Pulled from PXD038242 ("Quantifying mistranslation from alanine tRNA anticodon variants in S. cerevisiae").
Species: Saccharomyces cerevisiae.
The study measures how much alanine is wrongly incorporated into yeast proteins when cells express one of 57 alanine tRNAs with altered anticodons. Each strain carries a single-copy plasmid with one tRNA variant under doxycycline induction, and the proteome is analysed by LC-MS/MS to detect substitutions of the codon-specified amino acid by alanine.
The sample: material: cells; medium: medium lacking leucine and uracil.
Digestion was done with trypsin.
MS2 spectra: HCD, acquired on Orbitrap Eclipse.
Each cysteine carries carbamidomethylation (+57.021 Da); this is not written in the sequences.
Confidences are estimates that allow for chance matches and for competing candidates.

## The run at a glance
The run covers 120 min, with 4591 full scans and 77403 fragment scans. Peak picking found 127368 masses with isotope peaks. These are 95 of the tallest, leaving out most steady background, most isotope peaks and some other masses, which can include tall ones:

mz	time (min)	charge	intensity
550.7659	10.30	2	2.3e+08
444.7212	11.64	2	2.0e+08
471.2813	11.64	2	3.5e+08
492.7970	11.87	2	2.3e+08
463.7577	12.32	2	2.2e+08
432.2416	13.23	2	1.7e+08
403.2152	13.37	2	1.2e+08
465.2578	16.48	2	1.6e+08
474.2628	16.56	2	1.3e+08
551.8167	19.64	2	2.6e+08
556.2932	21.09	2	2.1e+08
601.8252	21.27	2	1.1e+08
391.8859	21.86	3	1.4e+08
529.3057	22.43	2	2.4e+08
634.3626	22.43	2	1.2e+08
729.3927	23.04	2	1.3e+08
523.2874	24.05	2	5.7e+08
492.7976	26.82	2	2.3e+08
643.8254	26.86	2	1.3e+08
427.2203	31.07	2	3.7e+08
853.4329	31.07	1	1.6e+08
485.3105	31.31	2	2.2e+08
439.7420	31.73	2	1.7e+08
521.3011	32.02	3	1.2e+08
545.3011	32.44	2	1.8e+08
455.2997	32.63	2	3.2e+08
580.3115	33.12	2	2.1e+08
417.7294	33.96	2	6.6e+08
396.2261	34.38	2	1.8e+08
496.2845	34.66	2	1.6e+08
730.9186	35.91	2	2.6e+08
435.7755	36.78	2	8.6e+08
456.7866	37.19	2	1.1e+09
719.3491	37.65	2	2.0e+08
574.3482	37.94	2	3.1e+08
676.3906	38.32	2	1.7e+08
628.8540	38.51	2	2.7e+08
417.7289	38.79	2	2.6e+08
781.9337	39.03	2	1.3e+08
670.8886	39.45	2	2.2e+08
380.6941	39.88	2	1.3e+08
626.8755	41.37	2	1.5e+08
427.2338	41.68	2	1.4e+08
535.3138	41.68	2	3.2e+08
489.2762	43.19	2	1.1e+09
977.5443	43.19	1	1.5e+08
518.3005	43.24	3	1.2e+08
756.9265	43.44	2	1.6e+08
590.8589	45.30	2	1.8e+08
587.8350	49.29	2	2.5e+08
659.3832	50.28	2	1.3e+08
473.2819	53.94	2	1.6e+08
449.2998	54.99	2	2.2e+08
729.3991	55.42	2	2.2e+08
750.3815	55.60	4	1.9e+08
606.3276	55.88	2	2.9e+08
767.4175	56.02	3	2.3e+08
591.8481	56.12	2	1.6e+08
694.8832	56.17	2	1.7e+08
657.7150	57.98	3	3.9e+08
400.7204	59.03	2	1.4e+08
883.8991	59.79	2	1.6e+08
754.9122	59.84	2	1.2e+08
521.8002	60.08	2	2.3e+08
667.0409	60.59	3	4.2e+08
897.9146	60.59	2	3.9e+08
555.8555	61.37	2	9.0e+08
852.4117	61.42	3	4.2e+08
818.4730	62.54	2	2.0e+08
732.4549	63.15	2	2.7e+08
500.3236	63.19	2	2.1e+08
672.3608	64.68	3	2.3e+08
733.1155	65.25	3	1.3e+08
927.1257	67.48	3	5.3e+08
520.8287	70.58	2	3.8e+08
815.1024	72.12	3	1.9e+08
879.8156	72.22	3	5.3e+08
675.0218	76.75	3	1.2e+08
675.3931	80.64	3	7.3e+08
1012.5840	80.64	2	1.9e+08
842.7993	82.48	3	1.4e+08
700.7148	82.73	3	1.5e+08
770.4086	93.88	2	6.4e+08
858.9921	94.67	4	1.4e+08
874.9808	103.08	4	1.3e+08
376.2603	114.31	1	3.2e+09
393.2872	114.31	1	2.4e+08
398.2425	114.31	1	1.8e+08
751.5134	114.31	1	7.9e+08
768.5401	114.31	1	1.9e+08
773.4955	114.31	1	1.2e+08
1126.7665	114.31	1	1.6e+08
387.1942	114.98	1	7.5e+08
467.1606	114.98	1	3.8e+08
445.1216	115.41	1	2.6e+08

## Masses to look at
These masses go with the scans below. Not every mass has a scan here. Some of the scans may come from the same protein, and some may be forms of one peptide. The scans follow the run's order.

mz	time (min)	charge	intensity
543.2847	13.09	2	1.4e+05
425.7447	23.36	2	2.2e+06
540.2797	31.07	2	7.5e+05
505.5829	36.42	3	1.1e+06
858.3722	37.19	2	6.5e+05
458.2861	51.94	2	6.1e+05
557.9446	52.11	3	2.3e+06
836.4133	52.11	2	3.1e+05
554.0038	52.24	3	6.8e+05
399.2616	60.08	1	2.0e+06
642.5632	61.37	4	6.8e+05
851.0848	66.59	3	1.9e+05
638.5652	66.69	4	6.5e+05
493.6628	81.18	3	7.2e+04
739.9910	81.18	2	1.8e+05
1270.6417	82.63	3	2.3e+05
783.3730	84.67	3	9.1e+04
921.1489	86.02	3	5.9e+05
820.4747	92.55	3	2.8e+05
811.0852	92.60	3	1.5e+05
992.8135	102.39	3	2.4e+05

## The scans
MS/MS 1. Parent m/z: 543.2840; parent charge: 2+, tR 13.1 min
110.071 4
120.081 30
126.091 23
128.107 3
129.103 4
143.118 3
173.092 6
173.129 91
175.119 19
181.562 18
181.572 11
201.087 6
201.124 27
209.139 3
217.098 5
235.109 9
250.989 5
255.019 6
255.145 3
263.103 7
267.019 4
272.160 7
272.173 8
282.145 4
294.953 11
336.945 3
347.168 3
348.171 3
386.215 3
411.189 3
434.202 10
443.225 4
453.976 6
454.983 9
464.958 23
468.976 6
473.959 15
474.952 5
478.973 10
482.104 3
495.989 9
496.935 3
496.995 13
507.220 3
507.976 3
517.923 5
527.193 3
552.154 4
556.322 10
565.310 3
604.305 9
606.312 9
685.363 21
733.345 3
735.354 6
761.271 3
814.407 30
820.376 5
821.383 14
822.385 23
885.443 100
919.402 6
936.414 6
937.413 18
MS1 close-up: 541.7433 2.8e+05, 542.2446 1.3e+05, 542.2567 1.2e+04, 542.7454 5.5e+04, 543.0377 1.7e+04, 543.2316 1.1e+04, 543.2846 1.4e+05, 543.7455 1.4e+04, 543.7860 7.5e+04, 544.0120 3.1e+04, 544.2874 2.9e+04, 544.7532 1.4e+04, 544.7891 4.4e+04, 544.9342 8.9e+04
Interpreted peaks:
175.119 → y1
272.173 → y2
386.215 → y3
556.322 → y4
685.363 → y5
885.443 → y7
443.225 → y7++
201.124 → b2
272.160 → b3
255.145 → y2-NH3
173.129 → a2
173.092 → AE-CO internal
201.087 → AE internal
126.091 → K(ac)-NH3 immonium
143.118 → K(ac) immonium
Top hit: TVAEEK(ac)NPR 0.99

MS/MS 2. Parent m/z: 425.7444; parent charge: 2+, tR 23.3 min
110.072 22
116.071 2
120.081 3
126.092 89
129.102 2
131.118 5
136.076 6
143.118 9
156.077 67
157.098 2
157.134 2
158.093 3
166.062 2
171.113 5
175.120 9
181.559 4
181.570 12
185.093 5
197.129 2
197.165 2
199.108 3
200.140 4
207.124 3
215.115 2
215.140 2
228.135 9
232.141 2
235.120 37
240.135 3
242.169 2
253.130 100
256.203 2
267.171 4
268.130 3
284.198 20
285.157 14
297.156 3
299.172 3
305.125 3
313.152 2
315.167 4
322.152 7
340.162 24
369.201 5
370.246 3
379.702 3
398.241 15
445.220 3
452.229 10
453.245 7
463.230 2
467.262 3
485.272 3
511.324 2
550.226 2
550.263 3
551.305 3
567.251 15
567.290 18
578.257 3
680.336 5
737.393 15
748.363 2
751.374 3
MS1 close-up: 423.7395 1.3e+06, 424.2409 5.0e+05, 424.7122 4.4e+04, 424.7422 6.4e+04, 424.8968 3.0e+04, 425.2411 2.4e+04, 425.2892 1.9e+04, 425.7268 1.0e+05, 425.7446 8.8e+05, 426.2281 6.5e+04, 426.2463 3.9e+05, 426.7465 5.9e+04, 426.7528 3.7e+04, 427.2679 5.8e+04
Interpreted peaks:
156.077 → y1
253.130 → y2
340.162 → y3
453.245 → y4
567.290 → y5
737.393 → y6
369.201 → y6++
284.198 → b2
398.241 → b3
511.324 → b4
235.120 → y2-H2O
322.152 → y3-H2O
550.263 → y5-NH3
267.171 → b2-NH3
256.203 → a2
370.246 → a3
157.098 → SP-CO internal
185.093 → SP internal
200.140 → NI-CO internal
228.135 → NI internal
285.157 → K(ac)N internal
297.156 → NIS-H2O internal
315.167 → NIS internal
485.272 → K(ac)NIS internal
110.072 → H immonium
126.092 → K(ac)-NH3 immonium
143.118 → K(ac) immonium
Top hit: LK(ac)NISPH 0.99

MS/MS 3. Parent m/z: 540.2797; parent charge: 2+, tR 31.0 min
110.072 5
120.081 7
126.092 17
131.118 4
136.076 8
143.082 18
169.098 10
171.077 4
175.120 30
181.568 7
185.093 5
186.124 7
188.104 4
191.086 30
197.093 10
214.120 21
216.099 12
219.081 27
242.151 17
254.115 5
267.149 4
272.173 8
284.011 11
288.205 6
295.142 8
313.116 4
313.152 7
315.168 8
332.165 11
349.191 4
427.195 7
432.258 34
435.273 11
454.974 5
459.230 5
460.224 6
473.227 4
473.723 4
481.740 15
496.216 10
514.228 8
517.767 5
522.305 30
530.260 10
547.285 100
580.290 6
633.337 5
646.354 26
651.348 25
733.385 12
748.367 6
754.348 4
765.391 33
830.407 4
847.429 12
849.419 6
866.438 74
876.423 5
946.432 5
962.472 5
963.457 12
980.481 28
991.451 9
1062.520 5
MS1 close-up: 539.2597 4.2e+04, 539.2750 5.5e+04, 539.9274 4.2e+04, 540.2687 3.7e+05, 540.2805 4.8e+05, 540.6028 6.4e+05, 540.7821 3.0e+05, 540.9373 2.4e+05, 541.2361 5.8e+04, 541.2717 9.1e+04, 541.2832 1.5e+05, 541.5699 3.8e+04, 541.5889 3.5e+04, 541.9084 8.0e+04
Interpreted peaks:
175.120 → y1
288.205 → y2
435.273 → y3
522.305 → y4
651.348 → y5
765.391 → y6
866.438 → y7
980.481 → y8
214.120 → b2
315.168 → b3
633.337 → y5-H2O
748.367 → y6-NH3
849.419 → y7-NH3
962.472 → y8-H2O
963.457 → y8-NH3
481.740 → y8-H2O++
197.093 → b2-NH3
186.124 → a2
120.081 → F immonium
Top hit: VNTNESFIR 0.99

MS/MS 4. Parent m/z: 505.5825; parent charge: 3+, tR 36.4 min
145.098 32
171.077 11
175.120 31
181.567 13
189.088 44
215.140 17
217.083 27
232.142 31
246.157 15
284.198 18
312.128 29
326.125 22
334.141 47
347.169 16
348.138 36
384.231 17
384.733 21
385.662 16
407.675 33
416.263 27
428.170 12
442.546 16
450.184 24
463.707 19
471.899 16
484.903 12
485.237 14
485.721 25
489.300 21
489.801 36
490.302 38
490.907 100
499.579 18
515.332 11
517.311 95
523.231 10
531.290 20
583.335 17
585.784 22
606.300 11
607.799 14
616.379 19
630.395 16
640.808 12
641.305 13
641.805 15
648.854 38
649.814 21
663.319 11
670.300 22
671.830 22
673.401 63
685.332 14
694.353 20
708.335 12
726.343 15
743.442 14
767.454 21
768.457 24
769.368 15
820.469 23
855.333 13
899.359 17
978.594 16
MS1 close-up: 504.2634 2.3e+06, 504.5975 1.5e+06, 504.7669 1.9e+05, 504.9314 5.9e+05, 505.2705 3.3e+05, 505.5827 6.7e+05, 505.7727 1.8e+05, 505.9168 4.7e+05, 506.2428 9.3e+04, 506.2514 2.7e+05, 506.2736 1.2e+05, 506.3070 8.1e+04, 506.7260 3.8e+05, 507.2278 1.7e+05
Interpreted peaks: -
Top hit: unknown

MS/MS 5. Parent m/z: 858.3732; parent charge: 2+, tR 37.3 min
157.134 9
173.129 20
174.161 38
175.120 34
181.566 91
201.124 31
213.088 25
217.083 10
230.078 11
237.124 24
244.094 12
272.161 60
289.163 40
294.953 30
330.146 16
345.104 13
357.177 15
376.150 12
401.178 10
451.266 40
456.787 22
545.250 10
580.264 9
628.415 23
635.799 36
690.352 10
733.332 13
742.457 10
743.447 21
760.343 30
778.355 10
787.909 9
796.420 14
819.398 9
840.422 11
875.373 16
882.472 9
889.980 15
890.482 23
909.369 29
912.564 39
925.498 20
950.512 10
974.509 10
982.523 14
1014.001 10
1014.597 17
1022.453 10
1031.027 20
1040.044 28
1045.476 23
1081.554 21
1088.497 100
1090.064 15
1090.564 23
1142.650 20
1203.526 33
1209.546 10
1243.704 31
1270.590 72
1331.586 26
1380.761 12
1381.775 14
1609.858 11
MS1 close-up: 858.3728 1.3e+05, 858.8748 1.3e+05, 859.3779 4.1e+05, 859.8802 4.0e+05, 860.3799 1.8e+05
Interpreted peaks:
175.120 → y1
760.343 → y5
875.373 → y6
1045.476 → y7
1270.590 → y9
635.799 → y9++
230.078 → b2
345.104 → b3
Top hit: DNDTPQK(ac)DYYCVR 0.99

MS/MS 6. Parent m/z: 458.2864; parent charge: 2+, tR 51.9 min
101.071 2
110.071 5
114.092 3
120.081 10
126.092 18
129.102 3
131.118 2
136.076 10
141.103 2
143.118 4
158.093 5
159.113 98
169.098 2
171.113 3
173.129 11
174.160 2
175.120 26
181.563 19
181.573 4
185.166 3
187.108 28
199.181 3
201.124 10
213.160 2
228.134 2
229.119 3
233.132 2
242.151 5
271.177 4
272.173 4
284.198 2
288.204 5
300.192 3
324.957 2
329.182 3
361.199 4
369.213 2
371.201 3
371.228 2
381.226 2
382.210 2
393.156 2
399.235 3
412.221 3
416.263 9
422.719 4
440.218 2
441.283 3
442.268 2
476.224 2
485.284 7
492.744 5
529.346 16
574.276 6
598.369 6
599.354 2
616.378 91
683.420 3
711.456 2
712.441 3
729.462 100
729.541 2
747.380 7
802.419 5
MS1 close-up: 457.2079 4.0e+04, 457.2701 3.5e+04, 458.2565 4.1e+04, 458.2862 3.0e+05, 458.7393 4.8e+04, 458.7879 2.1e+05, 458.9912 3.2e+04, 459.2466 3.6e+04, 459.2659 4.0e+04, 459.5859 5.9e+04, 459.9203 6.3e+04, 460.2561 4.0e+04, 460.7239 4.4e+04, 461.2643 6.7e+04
Interpreted peaks:
175.120 → y1
288.204 → y2
416.263 → y3
529.346 → y4
616.378 → y5
729.462 → y6
187.108 → b2
300.192 → b3
158.093 → y1-NH3
271.177 → y2-NH3
399.235 → y3-NH3
598.369 → y5-H2O
599.354 → y5-NH3
711.456 → y6-H2O
712.441 → y6-NH3
169.098 → b2-H2O
369.213 → b4-H2O
159.113 → a2
173.129 → IS-CO internal
185.166 → VI-CO internal
201.124 → IS internal
213.160 → VI internal
242.151 → LQ internal
329.182 → SLQ internal
442.268 → ISLQ internal
101.071 → Q immonium
Top hit: SVISLQLR 0.99

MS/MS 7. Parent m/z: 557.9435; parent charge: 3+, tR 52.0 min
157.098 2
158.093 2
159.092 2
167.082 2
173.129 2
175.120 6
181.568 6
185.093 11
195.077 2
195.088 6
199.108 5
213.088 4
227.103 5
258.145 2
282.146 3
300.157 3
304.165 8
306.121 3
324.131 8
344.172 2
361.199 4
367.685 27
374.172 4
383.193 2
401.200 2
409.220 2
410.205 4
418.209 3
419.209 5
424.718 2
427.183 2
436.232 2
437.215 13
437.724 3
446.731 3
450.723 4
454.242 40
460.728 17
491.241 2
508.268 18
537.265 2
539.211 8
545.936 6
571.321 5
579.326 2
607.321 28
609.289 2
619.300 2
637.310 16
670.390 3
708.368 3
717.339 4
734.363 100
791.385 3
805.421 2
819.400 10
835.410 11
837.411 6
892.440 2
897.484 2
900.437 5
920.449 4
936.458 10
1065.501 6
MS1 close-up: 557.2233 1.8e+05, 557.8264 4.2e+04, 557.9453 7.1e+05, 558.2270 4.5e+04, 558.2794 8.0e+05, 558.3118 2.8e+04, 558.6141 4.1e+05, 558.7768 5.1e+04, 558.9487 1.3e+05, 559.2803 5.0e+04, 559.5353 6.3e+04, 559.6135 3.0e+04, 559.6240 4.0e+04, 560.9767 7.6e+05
Interpreted peaks:
175.120 → y1
361.199 → y2
508.268 → y3
637.310 → y4
734.363 → y5
367.685 → y5++
835.410 → y6
418.209 → y6++
936.458 → y7
1065.501 → y8
195.088 → b2
324.131 → b3
437.215 → b4
607.321 → b5
304.165 → b5++
837.411 → b7
419.209 → b7++
158.093 → y1-NH3
344.172 → y2-NH3
491.241 → y3-NH3
619.300 → y4-H2O
717.339 → y5-NH3
306.121 → b3-H2O
819.400 → b7-H2O
410.205 → b7-H2O++
920.449 → b8-H2O
460.728 → b8-H2O++
409.220 → a4
579.326 → a5
199.108 → TP internal
227.103 → PE internal
282.146 → K(ac)E-H2O internal
300.157 → K(ac)E internal
374.172 → PEF internal
159.092 → W immonium
Top hit: HGELK(ac)ETTPEFWR 0.99

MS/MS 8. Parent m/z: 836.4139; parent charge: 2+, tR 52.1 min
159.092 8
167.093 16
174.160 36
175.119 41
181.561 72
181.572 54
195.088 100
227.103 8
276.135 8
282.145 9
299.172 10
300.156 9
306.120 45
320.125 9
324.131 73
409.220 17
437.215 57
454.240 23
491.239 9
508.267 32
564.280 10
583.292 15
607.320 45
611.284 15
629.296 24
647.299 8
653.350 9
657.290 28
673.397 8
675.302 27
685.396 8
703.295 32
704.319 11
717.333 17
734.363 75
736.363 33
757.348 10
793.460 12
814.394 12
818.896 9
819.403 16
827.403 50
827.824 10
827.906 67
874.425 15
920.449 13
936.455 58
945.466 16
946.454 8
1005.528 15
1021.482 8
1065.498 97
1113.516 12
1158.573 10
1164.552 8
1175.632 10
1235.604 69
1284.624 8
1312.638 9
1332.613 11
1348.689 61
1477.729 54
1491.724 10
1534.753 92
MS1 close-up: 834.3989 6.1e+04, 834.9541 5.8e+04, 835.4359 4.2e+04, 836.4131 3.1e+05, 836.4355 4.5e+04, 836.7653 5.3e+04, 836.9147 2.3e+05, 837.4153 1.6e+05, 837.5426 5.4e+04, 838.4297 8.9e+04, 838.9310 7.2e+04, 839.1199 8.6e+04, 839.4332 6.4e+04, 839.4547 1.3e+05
Same neutral mass as scan 7, in a different charge state and at about the same time. Recurring here: scan 7's b3, b4, b5, y1, y3, y5, y7 and y8.
Interpreted peaks:
175.119 → y1
508.267 → y3
734.363 → y5
936.455 → y7
1065.498 → y8
1235.604 → y9
1348.689 → y10
1477.729 → y11
1534.753 → y12
195.088 → b2
324.131 → b3
437.215 → b4
607.320 → b5
736.363 → b6
1164.552 → b10
491.239 → y3-NH3
717.333 → y5-NH3
306.120 → b3-H2O
819.403 → b7-H2O
920.449 → b8-H2O
167.093 → a2
409.220 → a4
827.403 → p-H2O++
227.103 → PE internal
282.145 → K(ac)E-H2O internal
300.156 → K(ac)E internal
159.092 → W immonium
827.906 → p-H2O++ M+1
Top hit: HGELK(ac)ETTPEFWR 0.99

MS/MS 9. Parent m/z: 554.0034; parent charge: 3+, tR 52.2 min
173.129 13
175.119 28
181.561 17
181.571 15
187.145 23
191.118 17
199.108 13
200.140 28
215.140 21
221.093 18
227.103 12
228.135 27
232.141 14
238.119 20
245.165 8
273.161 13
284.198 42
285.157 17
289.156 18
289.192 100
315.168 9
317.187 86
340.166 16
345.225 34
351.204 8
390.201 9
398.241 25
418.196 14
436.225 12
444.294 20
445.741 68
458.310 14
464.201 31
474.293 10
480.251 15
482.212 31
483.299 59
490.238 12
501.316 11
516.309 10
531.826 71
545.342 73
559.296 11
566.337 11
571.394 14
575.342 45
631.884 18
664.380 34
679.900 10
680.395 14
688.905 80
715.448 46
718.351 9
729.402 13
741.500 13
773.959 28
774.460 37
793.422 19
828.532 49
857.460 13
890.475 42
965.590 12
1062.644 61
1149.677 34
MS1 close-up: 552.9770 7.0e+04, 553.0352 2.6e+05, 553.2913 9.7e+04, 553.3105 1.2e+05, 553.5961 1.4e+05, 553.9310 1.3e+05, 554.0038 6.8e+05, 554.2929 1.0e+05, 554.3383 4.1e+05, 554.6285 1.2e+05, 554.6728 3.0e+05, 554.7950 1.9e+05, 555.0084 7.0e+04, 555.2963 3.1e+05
Against scan 2, the neutral mass is about 809.51 Da heavier. The peaks in common include that scan's b2 and b3. Moved by the same mass, divided by the ion's charge: that scan's y1 to 965.590 (y8 here), y2 to 1062.644 (y9 here), y3 to 1149.677 (y10 here), y6++ to 773.959 (y13++ here).
Interpreted peaks:
175.119 → y1
232.141 → y2
345.225 → y3
458.310 → y4
571.394 → y5
741.500 → y6
828.532 → y7
965.590 → y8
483.299 → y8++
1062.644 → y9
531.826 → y9++
1149.677 → y10
575.342 → y10++
631.884 → y11++
688.905 → y12++
773.959 → y13++
516.309 → y13+++
284.198 → b2
398.241 → b3
474.293 → y8-H2O++
566.337 → y10-H2O++
679.900 → y12-H2O++
680.395 → y12-NH3++
315.168 → NIS internal
774.460 → y13++ M+1
Top hit: LK(ac)NISPHSK(ac)LILGR 0.90

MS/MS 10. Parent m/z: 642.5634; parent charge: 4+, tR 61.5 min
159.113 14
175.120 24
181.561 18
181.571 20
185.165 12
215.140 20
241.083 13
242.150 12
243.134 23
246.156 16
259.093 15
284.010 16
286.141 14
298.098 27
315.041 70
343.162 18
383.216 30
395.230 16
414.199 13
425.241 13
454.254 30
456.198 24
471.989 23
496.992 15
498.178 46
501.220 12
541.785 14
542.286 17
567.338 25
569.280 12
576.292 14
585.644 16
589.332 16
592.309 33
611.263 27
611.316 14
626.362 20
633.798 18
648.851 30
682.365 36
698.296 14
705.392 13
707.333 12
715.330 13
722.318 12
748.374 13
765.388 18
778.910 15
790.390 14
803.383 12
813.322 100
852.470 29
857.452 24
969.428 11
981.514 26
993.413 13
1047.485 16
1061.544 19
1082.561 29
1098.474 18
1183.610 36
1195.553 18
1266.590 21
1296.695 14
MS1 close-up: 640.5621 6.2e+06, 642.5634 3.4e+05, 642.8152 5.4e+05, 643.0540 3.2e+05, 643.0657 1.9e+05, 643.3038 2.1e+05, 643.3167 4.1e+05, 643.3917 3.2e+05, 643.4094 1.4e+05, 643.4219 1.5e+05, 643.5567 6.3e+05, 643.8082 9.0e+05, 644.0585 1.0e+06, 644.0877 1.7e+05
Interpreted peaks:
175.120 → y1
246.156 → y2
383.216 → y3
454.254 → y4
567.338 → y5
682.365 → y6
852.470 → y7
981.514 → y8
1082.561 → y9
541.785 → y9++
1183.610 → y10
592.309 → y10++
1296.695 → y11
648.851 → y11++
705.392 → y12++
778.910 → y13++
585.644 → y15+++
298.098 → b2
498.178 → b4
611.263 → b5
698.296 → b6
813.322 → b7
993.413 → b9-H2O
215.140 → LT internal
243.134 → EI internal
286.141 → K(ac)D internal
542.286 → y9++ M+1
Top hit: HCAEISDPTM(ox)LLTTEK(ac)DLAHAR 0.99

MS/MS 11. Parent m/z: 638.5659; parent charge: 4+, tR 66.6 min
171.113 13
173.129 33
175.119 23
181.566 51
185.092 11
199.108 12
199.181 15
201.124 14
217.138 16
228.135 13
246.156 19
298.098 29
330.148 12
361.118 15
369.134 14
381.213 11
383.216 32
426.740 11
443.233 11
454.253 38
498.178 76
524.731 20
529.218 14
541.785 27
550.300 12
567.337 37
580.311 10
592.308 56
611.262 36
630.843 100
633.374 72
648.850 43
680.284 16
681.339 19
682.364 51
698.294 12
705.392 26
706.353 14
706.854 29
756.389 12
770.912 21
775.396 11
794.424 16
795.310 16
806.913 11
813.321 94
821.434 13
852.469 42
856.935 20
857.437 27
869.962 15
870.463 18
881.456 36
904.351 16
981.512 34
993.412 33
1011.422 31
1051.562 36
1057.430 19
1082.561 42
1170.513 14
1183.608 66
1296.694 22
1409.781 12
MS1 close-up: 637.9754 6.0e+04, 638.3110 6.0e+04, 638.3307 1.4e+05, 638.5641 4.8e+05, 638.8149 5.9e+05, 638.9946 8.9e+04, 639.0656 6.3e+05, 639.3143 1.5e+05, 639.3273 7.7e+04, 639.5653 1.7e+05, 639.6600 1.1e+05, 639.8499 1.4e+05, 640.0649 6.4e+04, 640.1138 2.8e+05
Relative to scan 10, this peptide measures about 15.99 Da lighter. Shared peaks include scan 10's y8, y9, y9++, y10, y10++, y11, y11++ and y12++. Shifted by that mass, divided by the ion's charge: scan 10's y13++ to 770.912, y15+++ to 580.311.
Interpreted peaks:
175.119 → y1
246.156 → y2
383.216 → y3
454.253 → y4
567.337 → y5
682.364 → y6
852.469 → y7
426.740 → y7++
981.512 → y8
1082.561 → y9
541.785 → y9++
1183.608 → y10
592.308 → y10++
1296.694 → y11
648.850 → y11++
1409.781 → y12
705.392 → y12++
770.912 → y13++
821.434 → y14++
869.962 → y15++
580.311 → y15+++
298.098 → b2
369.134 → b3
498.178 → b4
611.262 → b5
698.294 → b6
813.321 → b7
1011.422 → b9
680.284 → b6-H2O
795.310 → b7-H2O
993.412 → b9-H2O
171.113 → PT-CO internal
173.129 → IS-CO internal
199.108 → PT internal
201.124 → IS internal
330.148 → PTM internal
361.118 → CAE internal
443.233 → PTML internal
870.463 → y15++ M+1
Top hit: HCAEISDPTMLLTTEK(ac)DLAHAR 0.99

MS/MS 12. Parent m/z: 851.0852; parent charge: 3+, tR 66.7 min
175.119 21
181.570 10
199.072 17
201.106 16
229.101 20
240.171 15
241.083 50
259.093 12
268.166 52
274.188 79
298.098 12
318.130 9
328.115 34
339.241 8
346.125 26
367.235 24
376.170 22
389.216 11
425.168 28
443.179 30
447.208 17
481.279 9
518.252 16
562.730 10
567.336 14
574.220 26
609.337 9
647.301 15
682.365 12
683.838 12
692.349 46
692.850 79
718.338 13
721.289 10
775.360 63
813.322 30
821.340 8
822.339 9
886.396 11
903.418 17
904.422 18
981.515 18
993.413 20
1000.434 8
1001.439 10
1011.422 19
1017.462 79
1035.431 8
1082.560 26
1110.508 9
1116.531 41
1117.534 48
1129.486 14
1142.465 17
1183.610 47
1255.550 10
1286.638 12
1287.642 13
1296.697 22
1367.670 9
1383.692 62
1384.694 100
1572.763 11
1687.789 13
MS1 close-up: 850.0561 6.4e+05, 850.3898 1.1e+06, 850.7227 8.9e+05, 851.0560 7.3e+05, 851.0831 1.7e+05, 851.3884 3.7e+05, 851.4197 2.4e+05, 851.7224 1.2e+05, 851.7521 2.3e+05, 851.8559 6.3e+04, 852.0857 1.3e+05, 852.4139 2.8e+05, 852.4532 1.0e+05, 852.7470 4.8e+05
The same neutral mass as scan 11, in a different charge state and at about the same time. The peaks in common include that scan's b9, y1, y5, y6, y8, y9, y10 and y11.
Interpreted peaks:
175.119 → y1
567.336 → y5
682.365 → y6
981.515 → y8
1082.560 → y9
1183.610 → y10
1296.697 → y11
298.098 → b2
813.322 → b7
1011.422 → b9
1142.465 → b10
1255.550 → b11
993.413 → b9-H2O
562.730 → b10-H2O++
Top hit: HCAEISDPTMLLTTEK(ac)DLAHAR 0.99

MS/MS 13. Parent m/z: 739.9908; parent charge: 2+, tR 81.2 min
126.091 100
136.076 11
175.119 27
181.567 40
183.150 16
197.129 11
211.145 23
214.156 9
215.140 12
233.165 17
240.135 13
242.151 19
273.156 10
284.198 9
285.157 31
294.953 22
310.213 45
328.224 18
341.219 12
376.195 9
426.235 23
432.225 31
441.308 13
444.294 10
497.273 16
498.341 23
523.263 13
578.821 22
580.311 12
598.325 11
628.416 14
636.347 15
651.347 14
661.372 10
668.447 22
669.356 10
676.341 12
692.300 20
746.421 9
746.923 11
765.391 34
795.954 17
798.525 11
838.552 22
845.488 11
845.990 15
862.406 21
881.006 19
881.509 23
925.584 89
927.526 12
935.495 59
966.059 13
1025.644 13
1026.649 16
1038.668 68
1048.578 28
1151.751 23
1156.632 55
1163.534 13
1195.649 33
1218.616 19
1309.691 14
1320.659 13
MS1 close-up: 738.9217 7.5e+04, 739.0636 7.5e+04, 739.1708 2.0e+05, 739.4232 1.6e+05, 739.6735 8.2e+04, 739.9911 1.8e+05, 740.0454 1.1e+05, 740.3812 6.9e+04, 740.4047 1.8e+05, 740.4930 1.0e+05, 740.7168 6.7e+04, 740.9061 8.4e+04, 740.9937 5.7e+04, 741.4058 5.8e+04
Interpreted peaks:
175.119 → y1
498.341 → y4
668.447 → y5
838.552 → y6
925.584 → y7
1038.668 → y8
1151.751 → y9
215.140 → b2
328.224 → b3
441.308 → b4
197.129 → b2-H2O
310.213 → b3-H2O
126.091 → K(ac)-NH3 immonium
Top hit: LTLLLSK(ac)K(ac)PIIR 0.90

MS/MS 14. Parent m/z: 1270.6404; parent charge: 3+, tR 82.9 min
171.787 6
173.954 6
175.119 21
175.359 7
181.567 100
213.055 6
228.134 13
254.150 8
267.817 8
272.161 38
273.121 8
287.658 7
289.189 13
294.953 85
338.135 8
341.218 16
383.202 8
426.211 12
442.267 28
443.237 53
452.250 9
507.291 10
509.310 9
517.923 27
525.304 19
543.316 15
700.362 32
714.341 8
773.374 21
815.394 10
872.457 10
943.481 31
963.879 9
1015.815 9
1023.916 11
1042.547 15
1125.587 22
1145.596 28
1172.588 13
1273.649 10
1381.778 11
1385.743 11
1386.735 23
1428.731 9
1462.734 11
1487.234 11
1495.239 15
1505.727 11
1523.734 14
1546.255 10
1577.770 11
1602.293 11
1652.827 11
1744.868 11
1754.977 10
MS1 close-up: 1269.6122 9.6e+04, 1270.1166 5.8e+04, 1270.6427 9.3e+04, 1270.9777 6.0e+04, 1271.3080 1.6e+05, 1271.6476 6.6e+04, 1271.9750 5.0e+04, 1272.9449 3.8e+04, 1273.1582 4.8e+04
Interpreted peaks: -
Top hit: not identified

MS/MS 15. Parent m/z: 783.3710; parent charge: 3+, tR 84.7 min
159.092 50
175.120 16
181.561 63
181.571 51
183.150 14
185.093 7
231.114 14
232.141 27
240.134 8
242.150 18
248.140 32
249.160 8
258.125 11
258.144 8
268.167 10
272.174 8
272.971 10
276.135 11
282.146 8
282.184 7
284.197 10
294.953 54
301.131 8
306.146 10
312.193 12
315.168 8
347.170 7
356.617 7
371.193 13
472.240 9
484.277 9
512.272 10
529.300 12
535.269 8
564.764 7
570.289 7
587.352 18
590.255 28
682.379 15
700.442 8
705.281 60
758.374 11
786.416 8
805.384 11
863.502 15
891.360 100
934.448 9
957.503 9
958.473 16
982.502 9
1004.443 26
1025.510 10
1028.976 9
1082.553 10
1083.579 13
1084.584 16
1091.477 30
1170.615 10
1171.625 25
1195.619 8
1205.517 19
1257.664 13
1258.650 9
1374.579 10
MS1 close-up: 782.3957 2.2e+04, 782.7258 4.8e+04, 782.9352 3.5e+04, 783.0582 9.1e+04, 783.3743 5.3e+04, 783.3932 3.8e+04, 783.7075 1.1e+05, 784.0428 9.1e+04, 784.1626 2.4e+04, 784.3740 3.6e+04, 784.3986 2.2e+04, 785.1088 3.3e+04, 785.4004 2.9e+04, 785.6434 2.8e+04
Interpreted peaks:
175.120 → y1
232.141 → y2
347.170 → y3
590.255 → y5
705.281 → y6
891.360 → y7
1004.443 → y8
1091.477 → y9
1205.517 → y10
276.135 → b2
957.503 → b8
1374.579 → y11-NH3
258.125 → b2-H2O
570.289 → b5-NH3
248.140 → a2
242.150 → AK(ac) internal
301.131 → WN internal
312.193 → PLT internal
315.168 → NSL internal
371.193 → EAK(ac) internal
472.240 → TEAK(ac) internal
512.272 → PLTEA internal
682.379 → PLTEAK(ac) internal
159.092 → W immonium
Top hit: QFPLTEAK(ac)WNSLWDENDGR 0.99

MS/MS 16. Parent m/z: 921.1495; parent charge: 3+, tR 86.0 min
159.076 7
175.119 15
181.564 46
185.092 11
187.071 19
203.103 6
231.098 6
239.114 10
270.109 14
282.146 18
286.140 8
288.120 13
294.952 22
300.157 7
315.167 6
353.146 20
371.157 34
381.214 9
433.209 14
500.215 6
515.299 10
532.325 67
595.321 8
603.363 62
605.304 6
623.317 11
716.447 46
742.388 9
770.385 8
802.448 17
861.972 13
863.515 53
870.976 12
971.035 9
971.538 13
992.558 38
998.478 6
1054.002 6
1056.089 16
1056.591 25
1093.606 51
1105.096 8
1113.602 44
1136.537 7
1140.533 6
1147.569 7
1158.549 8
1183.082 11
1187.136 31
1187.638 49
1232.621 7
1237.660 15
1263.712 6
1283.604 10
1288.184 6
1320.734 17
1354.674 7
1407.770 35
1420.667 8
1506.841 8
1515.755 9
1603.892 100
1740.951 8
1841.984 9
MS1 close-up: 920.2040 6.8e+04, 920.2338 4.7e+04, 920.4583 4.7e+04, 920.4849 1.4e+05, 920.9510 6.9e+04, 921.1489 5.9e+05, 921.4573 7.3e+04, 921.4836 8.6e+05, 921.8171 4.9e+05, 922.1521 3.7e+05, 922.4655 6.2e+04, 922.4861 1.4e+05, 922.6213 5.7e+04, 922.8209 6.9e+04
Interpreted peaks:
175.119 → y1
532.325 → y4
603.363 → y5
716.447 → y6
863.515 → y7
992.558 → y8
1093.606 → y9
1263.712 → y10
1320.734 → y11
1407.770 → y12
1506.841 → y13
1603.892 → y14
802.448 → y14++
1740.951 → y15
870.976 → y15++
1841.984 → y16
971.035 → y17++
1056.089 → y18++
1113.602 → y19++
1187.136 → y20++
1237.660 → y21++
1288.184 → y22++
187.071 → b2
288.120 → b3
1158.549 → b10
1354.674 → b12
515.299 → y4-NH3
861.972 → y15-H2O++
1105.096 → y19-NH3++
270.109 → b3-H2O
371.157 → b4-H2O
1140.533 → b10-H2O
159.076 → a2
185.092 → TT-H2O internal
203.103 → TT internal
231.098 → TE internal
239.114 → TH internal
286.140 → DK(ac) internal
315.167 → SGK(ac) internal
433.209 → FDK(ac) internal
971.538 → y17++ M+1
1056.591 → y18++ M+1
1187.638 → y20++ M+1
Top hit: ADTTFDK(ac)VTHPVSGK(ac)TEFLAPFIR 0.90

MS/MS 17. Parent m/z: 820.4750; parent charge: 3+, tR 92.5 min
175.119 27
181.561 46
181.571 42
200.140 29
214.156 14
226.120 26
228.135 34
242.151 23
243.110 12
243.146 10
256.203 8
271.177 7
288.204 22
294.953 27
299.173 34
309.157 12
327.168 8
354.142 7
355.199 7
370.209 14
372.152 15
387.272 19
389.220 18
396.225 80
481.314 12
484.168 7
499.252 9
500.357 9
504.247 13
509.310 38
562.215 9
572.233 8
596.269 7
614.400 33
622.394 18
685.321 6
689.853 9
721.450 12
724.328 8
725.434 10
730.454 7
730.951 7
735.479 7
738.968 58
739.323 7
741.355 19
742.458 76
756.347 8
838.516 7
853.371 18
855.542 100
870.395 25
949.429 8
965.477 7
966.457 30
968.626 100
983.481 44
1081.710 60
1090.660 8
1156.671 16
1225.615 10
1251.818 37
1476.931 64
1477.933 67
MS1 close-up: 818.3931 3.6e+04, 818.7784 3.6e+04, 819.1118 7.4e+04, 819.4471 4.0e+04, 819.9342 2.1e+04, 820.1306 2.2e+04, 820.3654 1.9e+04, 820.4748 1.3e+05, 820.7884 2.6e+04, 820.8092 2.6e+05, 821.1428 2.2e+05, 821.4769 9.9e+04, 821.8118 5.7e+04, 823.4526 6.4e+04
Interpreted peaks:
175.119 → y1
288.204 → y2
387.272 → y3
500.357 → y4
614.400 → y5
742.458 → y6
855.542 → y7
968.626 → y8
1081.710 → y9
1251.818 → y10
1476.931 → y12
738.968 → y12++
228.135 → b2
299.173 → b3
370.209 → b4
499.252 → b5
741.355 → b7
870.395 → b8
983.481 → b9
689.853 → b12++
725.434 → y6-NH3
838.516 → y7-NH3
730.454 → y12-NH3++
596.269 → b6-NH3
724.328 → b7-NH3
853.371 → b8-NH3
965.477 → b9-H2O
966.457 → b9-NH3
200.140 → a2
271.177 → a3
214.156 → LQ-CO internal
226.120 → PQ internal
242.151 → LQ internal
243.110 → NQ internal
354.142 → ENQ-H2O internal
372.152 → ENQ internal
396.225 → PQK(ac) internal
509.310 → IPQK(ac) internal
622.394 → PQK(ac)LL internal
735.479 → PQK(ac)LLL internal
730.951 → y12-NH3++ M+1
1477.933 → y12 M+1
Top hit: NLAAENQEIPQK(ac)LLLQNLVIR 0.99

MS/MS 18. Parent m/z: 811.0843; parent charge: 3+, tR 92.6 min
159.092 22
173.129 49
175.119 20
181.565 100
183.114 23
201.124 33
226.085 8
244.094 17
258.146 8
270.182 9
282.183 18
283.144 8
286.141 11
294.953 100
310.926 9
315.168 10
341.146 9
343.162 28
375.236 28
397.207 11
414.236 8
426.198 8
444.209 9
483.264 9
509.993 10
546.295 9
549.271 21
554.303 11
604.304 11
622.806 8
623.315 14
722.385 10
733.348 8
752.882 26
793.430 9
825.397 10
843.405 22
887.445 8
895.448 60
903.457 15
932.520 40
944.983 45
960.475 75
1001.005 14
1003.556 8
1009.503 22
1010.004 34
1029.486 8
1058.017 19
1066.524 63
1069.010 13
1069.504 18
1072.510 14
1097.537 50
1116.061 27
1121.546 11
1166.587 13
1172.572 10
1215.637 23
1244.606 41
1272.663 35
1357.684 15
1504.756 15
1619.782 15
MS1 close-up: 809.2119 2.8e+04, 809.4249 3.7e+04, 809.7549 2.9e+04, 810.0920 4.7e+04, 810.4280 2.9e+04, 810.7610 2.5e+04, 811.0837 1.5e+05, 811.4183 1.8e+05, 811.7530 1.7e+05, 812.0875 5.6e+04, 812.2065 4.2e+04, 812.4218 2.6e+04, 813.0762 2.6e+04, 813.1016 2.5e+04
Interpreted peaks:
175.119 → y1
375.236 → y3
604.304 → y5
733.348 → y6
903.457 → y8
960.475 → y9
1097.537 → y10
549.271 → y10++
1244.606 → y11
622.806 → y11++
1357.684 → y12
1504.756 → y13
752.882 → y13++
1619.782 → y14
895.448 → y15++
944.983 → y16++
1009.503 → y17++
1066.524 → y18++
1116.061 → y19++
1166.587 → y20++
201.124 → b2
414.236 → b4
1058.017 → y18-NH3++
183.114 → b2-H2O
282.183 → b3-H2O
397.207 → b4-NH3
173.129 → a2
244.094 → NE internal
258.146 → K(ac)D-CO internal
270.182 → VK(ac) internal
286.141 → K(ac)D internal
315.168 → TVN internal
343.162 → VNE internal
444.209 → TVNE internal
546.295 → K(ac)DFI internal
1010.004 → y17++ M+1
Top hit: VTVNEVK(ac)DFIFHGGLENDSLR 0.99

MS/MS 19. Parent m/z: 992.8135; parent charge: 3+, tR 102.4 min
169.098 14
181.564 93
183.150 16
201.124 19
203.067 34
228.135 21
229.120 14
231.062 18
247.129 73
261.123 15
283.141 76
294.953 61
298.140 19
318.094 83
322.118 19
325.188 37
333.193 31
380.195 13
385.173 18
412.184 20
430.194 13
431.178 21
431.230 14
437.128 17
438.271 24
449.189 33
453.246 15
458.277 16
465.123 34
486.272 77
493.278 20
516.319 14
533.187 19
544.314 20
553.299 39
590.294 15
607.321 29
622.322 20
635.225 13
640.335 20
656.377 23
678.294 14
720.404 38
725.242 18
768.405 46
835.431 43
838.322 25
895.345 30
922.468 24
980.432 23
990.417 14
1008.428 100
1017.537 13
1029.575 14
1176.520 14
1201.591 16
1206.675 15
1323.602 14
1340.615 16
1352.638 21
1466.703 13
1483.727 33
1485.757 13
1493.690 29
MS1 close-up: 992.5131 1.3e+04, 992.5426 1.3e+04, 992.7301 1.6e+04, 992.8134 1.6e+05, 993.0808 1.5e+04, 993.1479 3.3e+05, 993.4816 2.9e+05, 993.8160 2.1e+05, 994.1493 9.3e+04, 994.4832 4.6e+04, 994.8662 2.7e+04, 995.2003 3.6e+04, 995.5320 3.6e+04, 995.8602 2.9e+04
Interpreted peaks:
247.129 → y2
449.189 → y4
1201.591 → y11
1483.727 → y14
465.123 → b4
725.242 → b6
838.322 → b7
895.345 → b8
1008.428 → b9
1176.520 → b11
1323.602 → b12
1493.690 → b13
229.120 → y2-H2O
431.178 → y4-H2O
1466.703 → y14-NH3
990.417 → b9-H2O
437.128 → a4
980.432 → a9
283.141 → PGQ internal
318.094 → SDD internal
325.188 → K(ac)PG internal
380.195 → PGQP internal
430.194 → NLDS internal
431.230 → PYLG internal
438.271 → PINL internal
453.246 → K(ac)PGQ internal
486.272 → PAFK(ac) internal
493.278 → PGQPI internal
544.314 → PYLGL internal
553.299 → PINLD internal
607.321 → PGQPIN internal
640.335 → PINLDS internal
Top hit: CSGCPYLGLPAFK(ac)PGQPINLDSISDDL 0.90

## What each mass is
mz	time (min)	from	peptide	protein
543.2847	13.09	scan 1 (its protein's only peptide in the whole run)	TVAEEK(ac)NPR	CWC27 (rests on one peptide)
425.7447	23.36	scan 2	LK(ac)NISPH	FSF1
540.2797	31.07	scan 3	VNTNESFIR	CTR86
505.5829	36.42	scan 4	unassigned	-
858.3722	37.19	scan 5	DNDTPQK(ac)DYYCVR	CTR86
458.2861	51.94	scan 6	SVISLQLR	MCD4
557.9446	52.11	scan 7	HGELK(ac)ETTPEFWR	FSF1
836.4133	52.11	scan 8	HGELK(ac)ETTPEFWR	FSF1
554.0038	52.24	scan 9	LK(ac)NISPHSK(ac)LILGR	FSF1
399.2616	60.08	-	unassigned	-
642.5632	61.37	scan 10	HCAEISDPTM(ox)LLTTEK(ac)DLAHAR	FSF1
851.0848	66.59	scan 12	HCAEISDPTMLLTTEK(ac)DLAHAR	FSF1
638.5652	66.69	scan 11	HCAEISDPTMLLTTEK(ac)DLAHAR	FSF1
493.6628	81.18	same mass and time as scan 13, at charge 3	LTLLLSK(ac)K(ac)PIIR	GYP7
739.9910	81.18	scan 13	LTLLLSK(ac)K(ac)PIIR	GYP7
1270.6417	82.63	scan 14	unassigned	-
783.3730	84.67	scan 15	QFPLTEAK(ac)WNSLWDENDGR	GYP7
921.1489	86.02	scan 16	ADTTFDK(ac)VTHPVSGK(ac)TEFLAPFIR	MCD4
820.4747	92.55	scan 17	NLAAENQEIPQK(ac)LLLQNLVIR	CTR86
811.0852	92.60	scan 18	VTVNEVK(ac)DFIFHGGLENDSLR	GYP7
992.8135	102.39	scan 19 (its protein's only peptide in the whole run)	CSGCPYLGLPAFK(ac)PGQPINLDSISDDL	DRE2 (rests on one peptide)

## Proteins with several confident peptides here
- Scans 2, 7, 8, 9, 10, 11 and 12: 4 peptides of Sideroflexin FSF1 (FSF1, Q12029). These scans cover residues 27-48, 56-68 and 170-183 of its 327 residues.
- Scans 3, 5 and 17: 3 peptides of Ataxin-10 homolog (CTR86, P25355). These scans cover residues 98-118, 208-220 and 431-439 of its 563 residues.
- Scans 6 and 16: 2 peptides of GPI ethanolamine phosphate transferase 1 (MCD4, P36051). These scans cover residues 61-84 and 674-681 of its 919 residues.
- Scans 13, 15 and 18: 3 peptides of GTPase-activating protein GYP7 (GYP7, P48365). These scans cover residues 350-368, 371-391 and 724-735 of its 746 residues.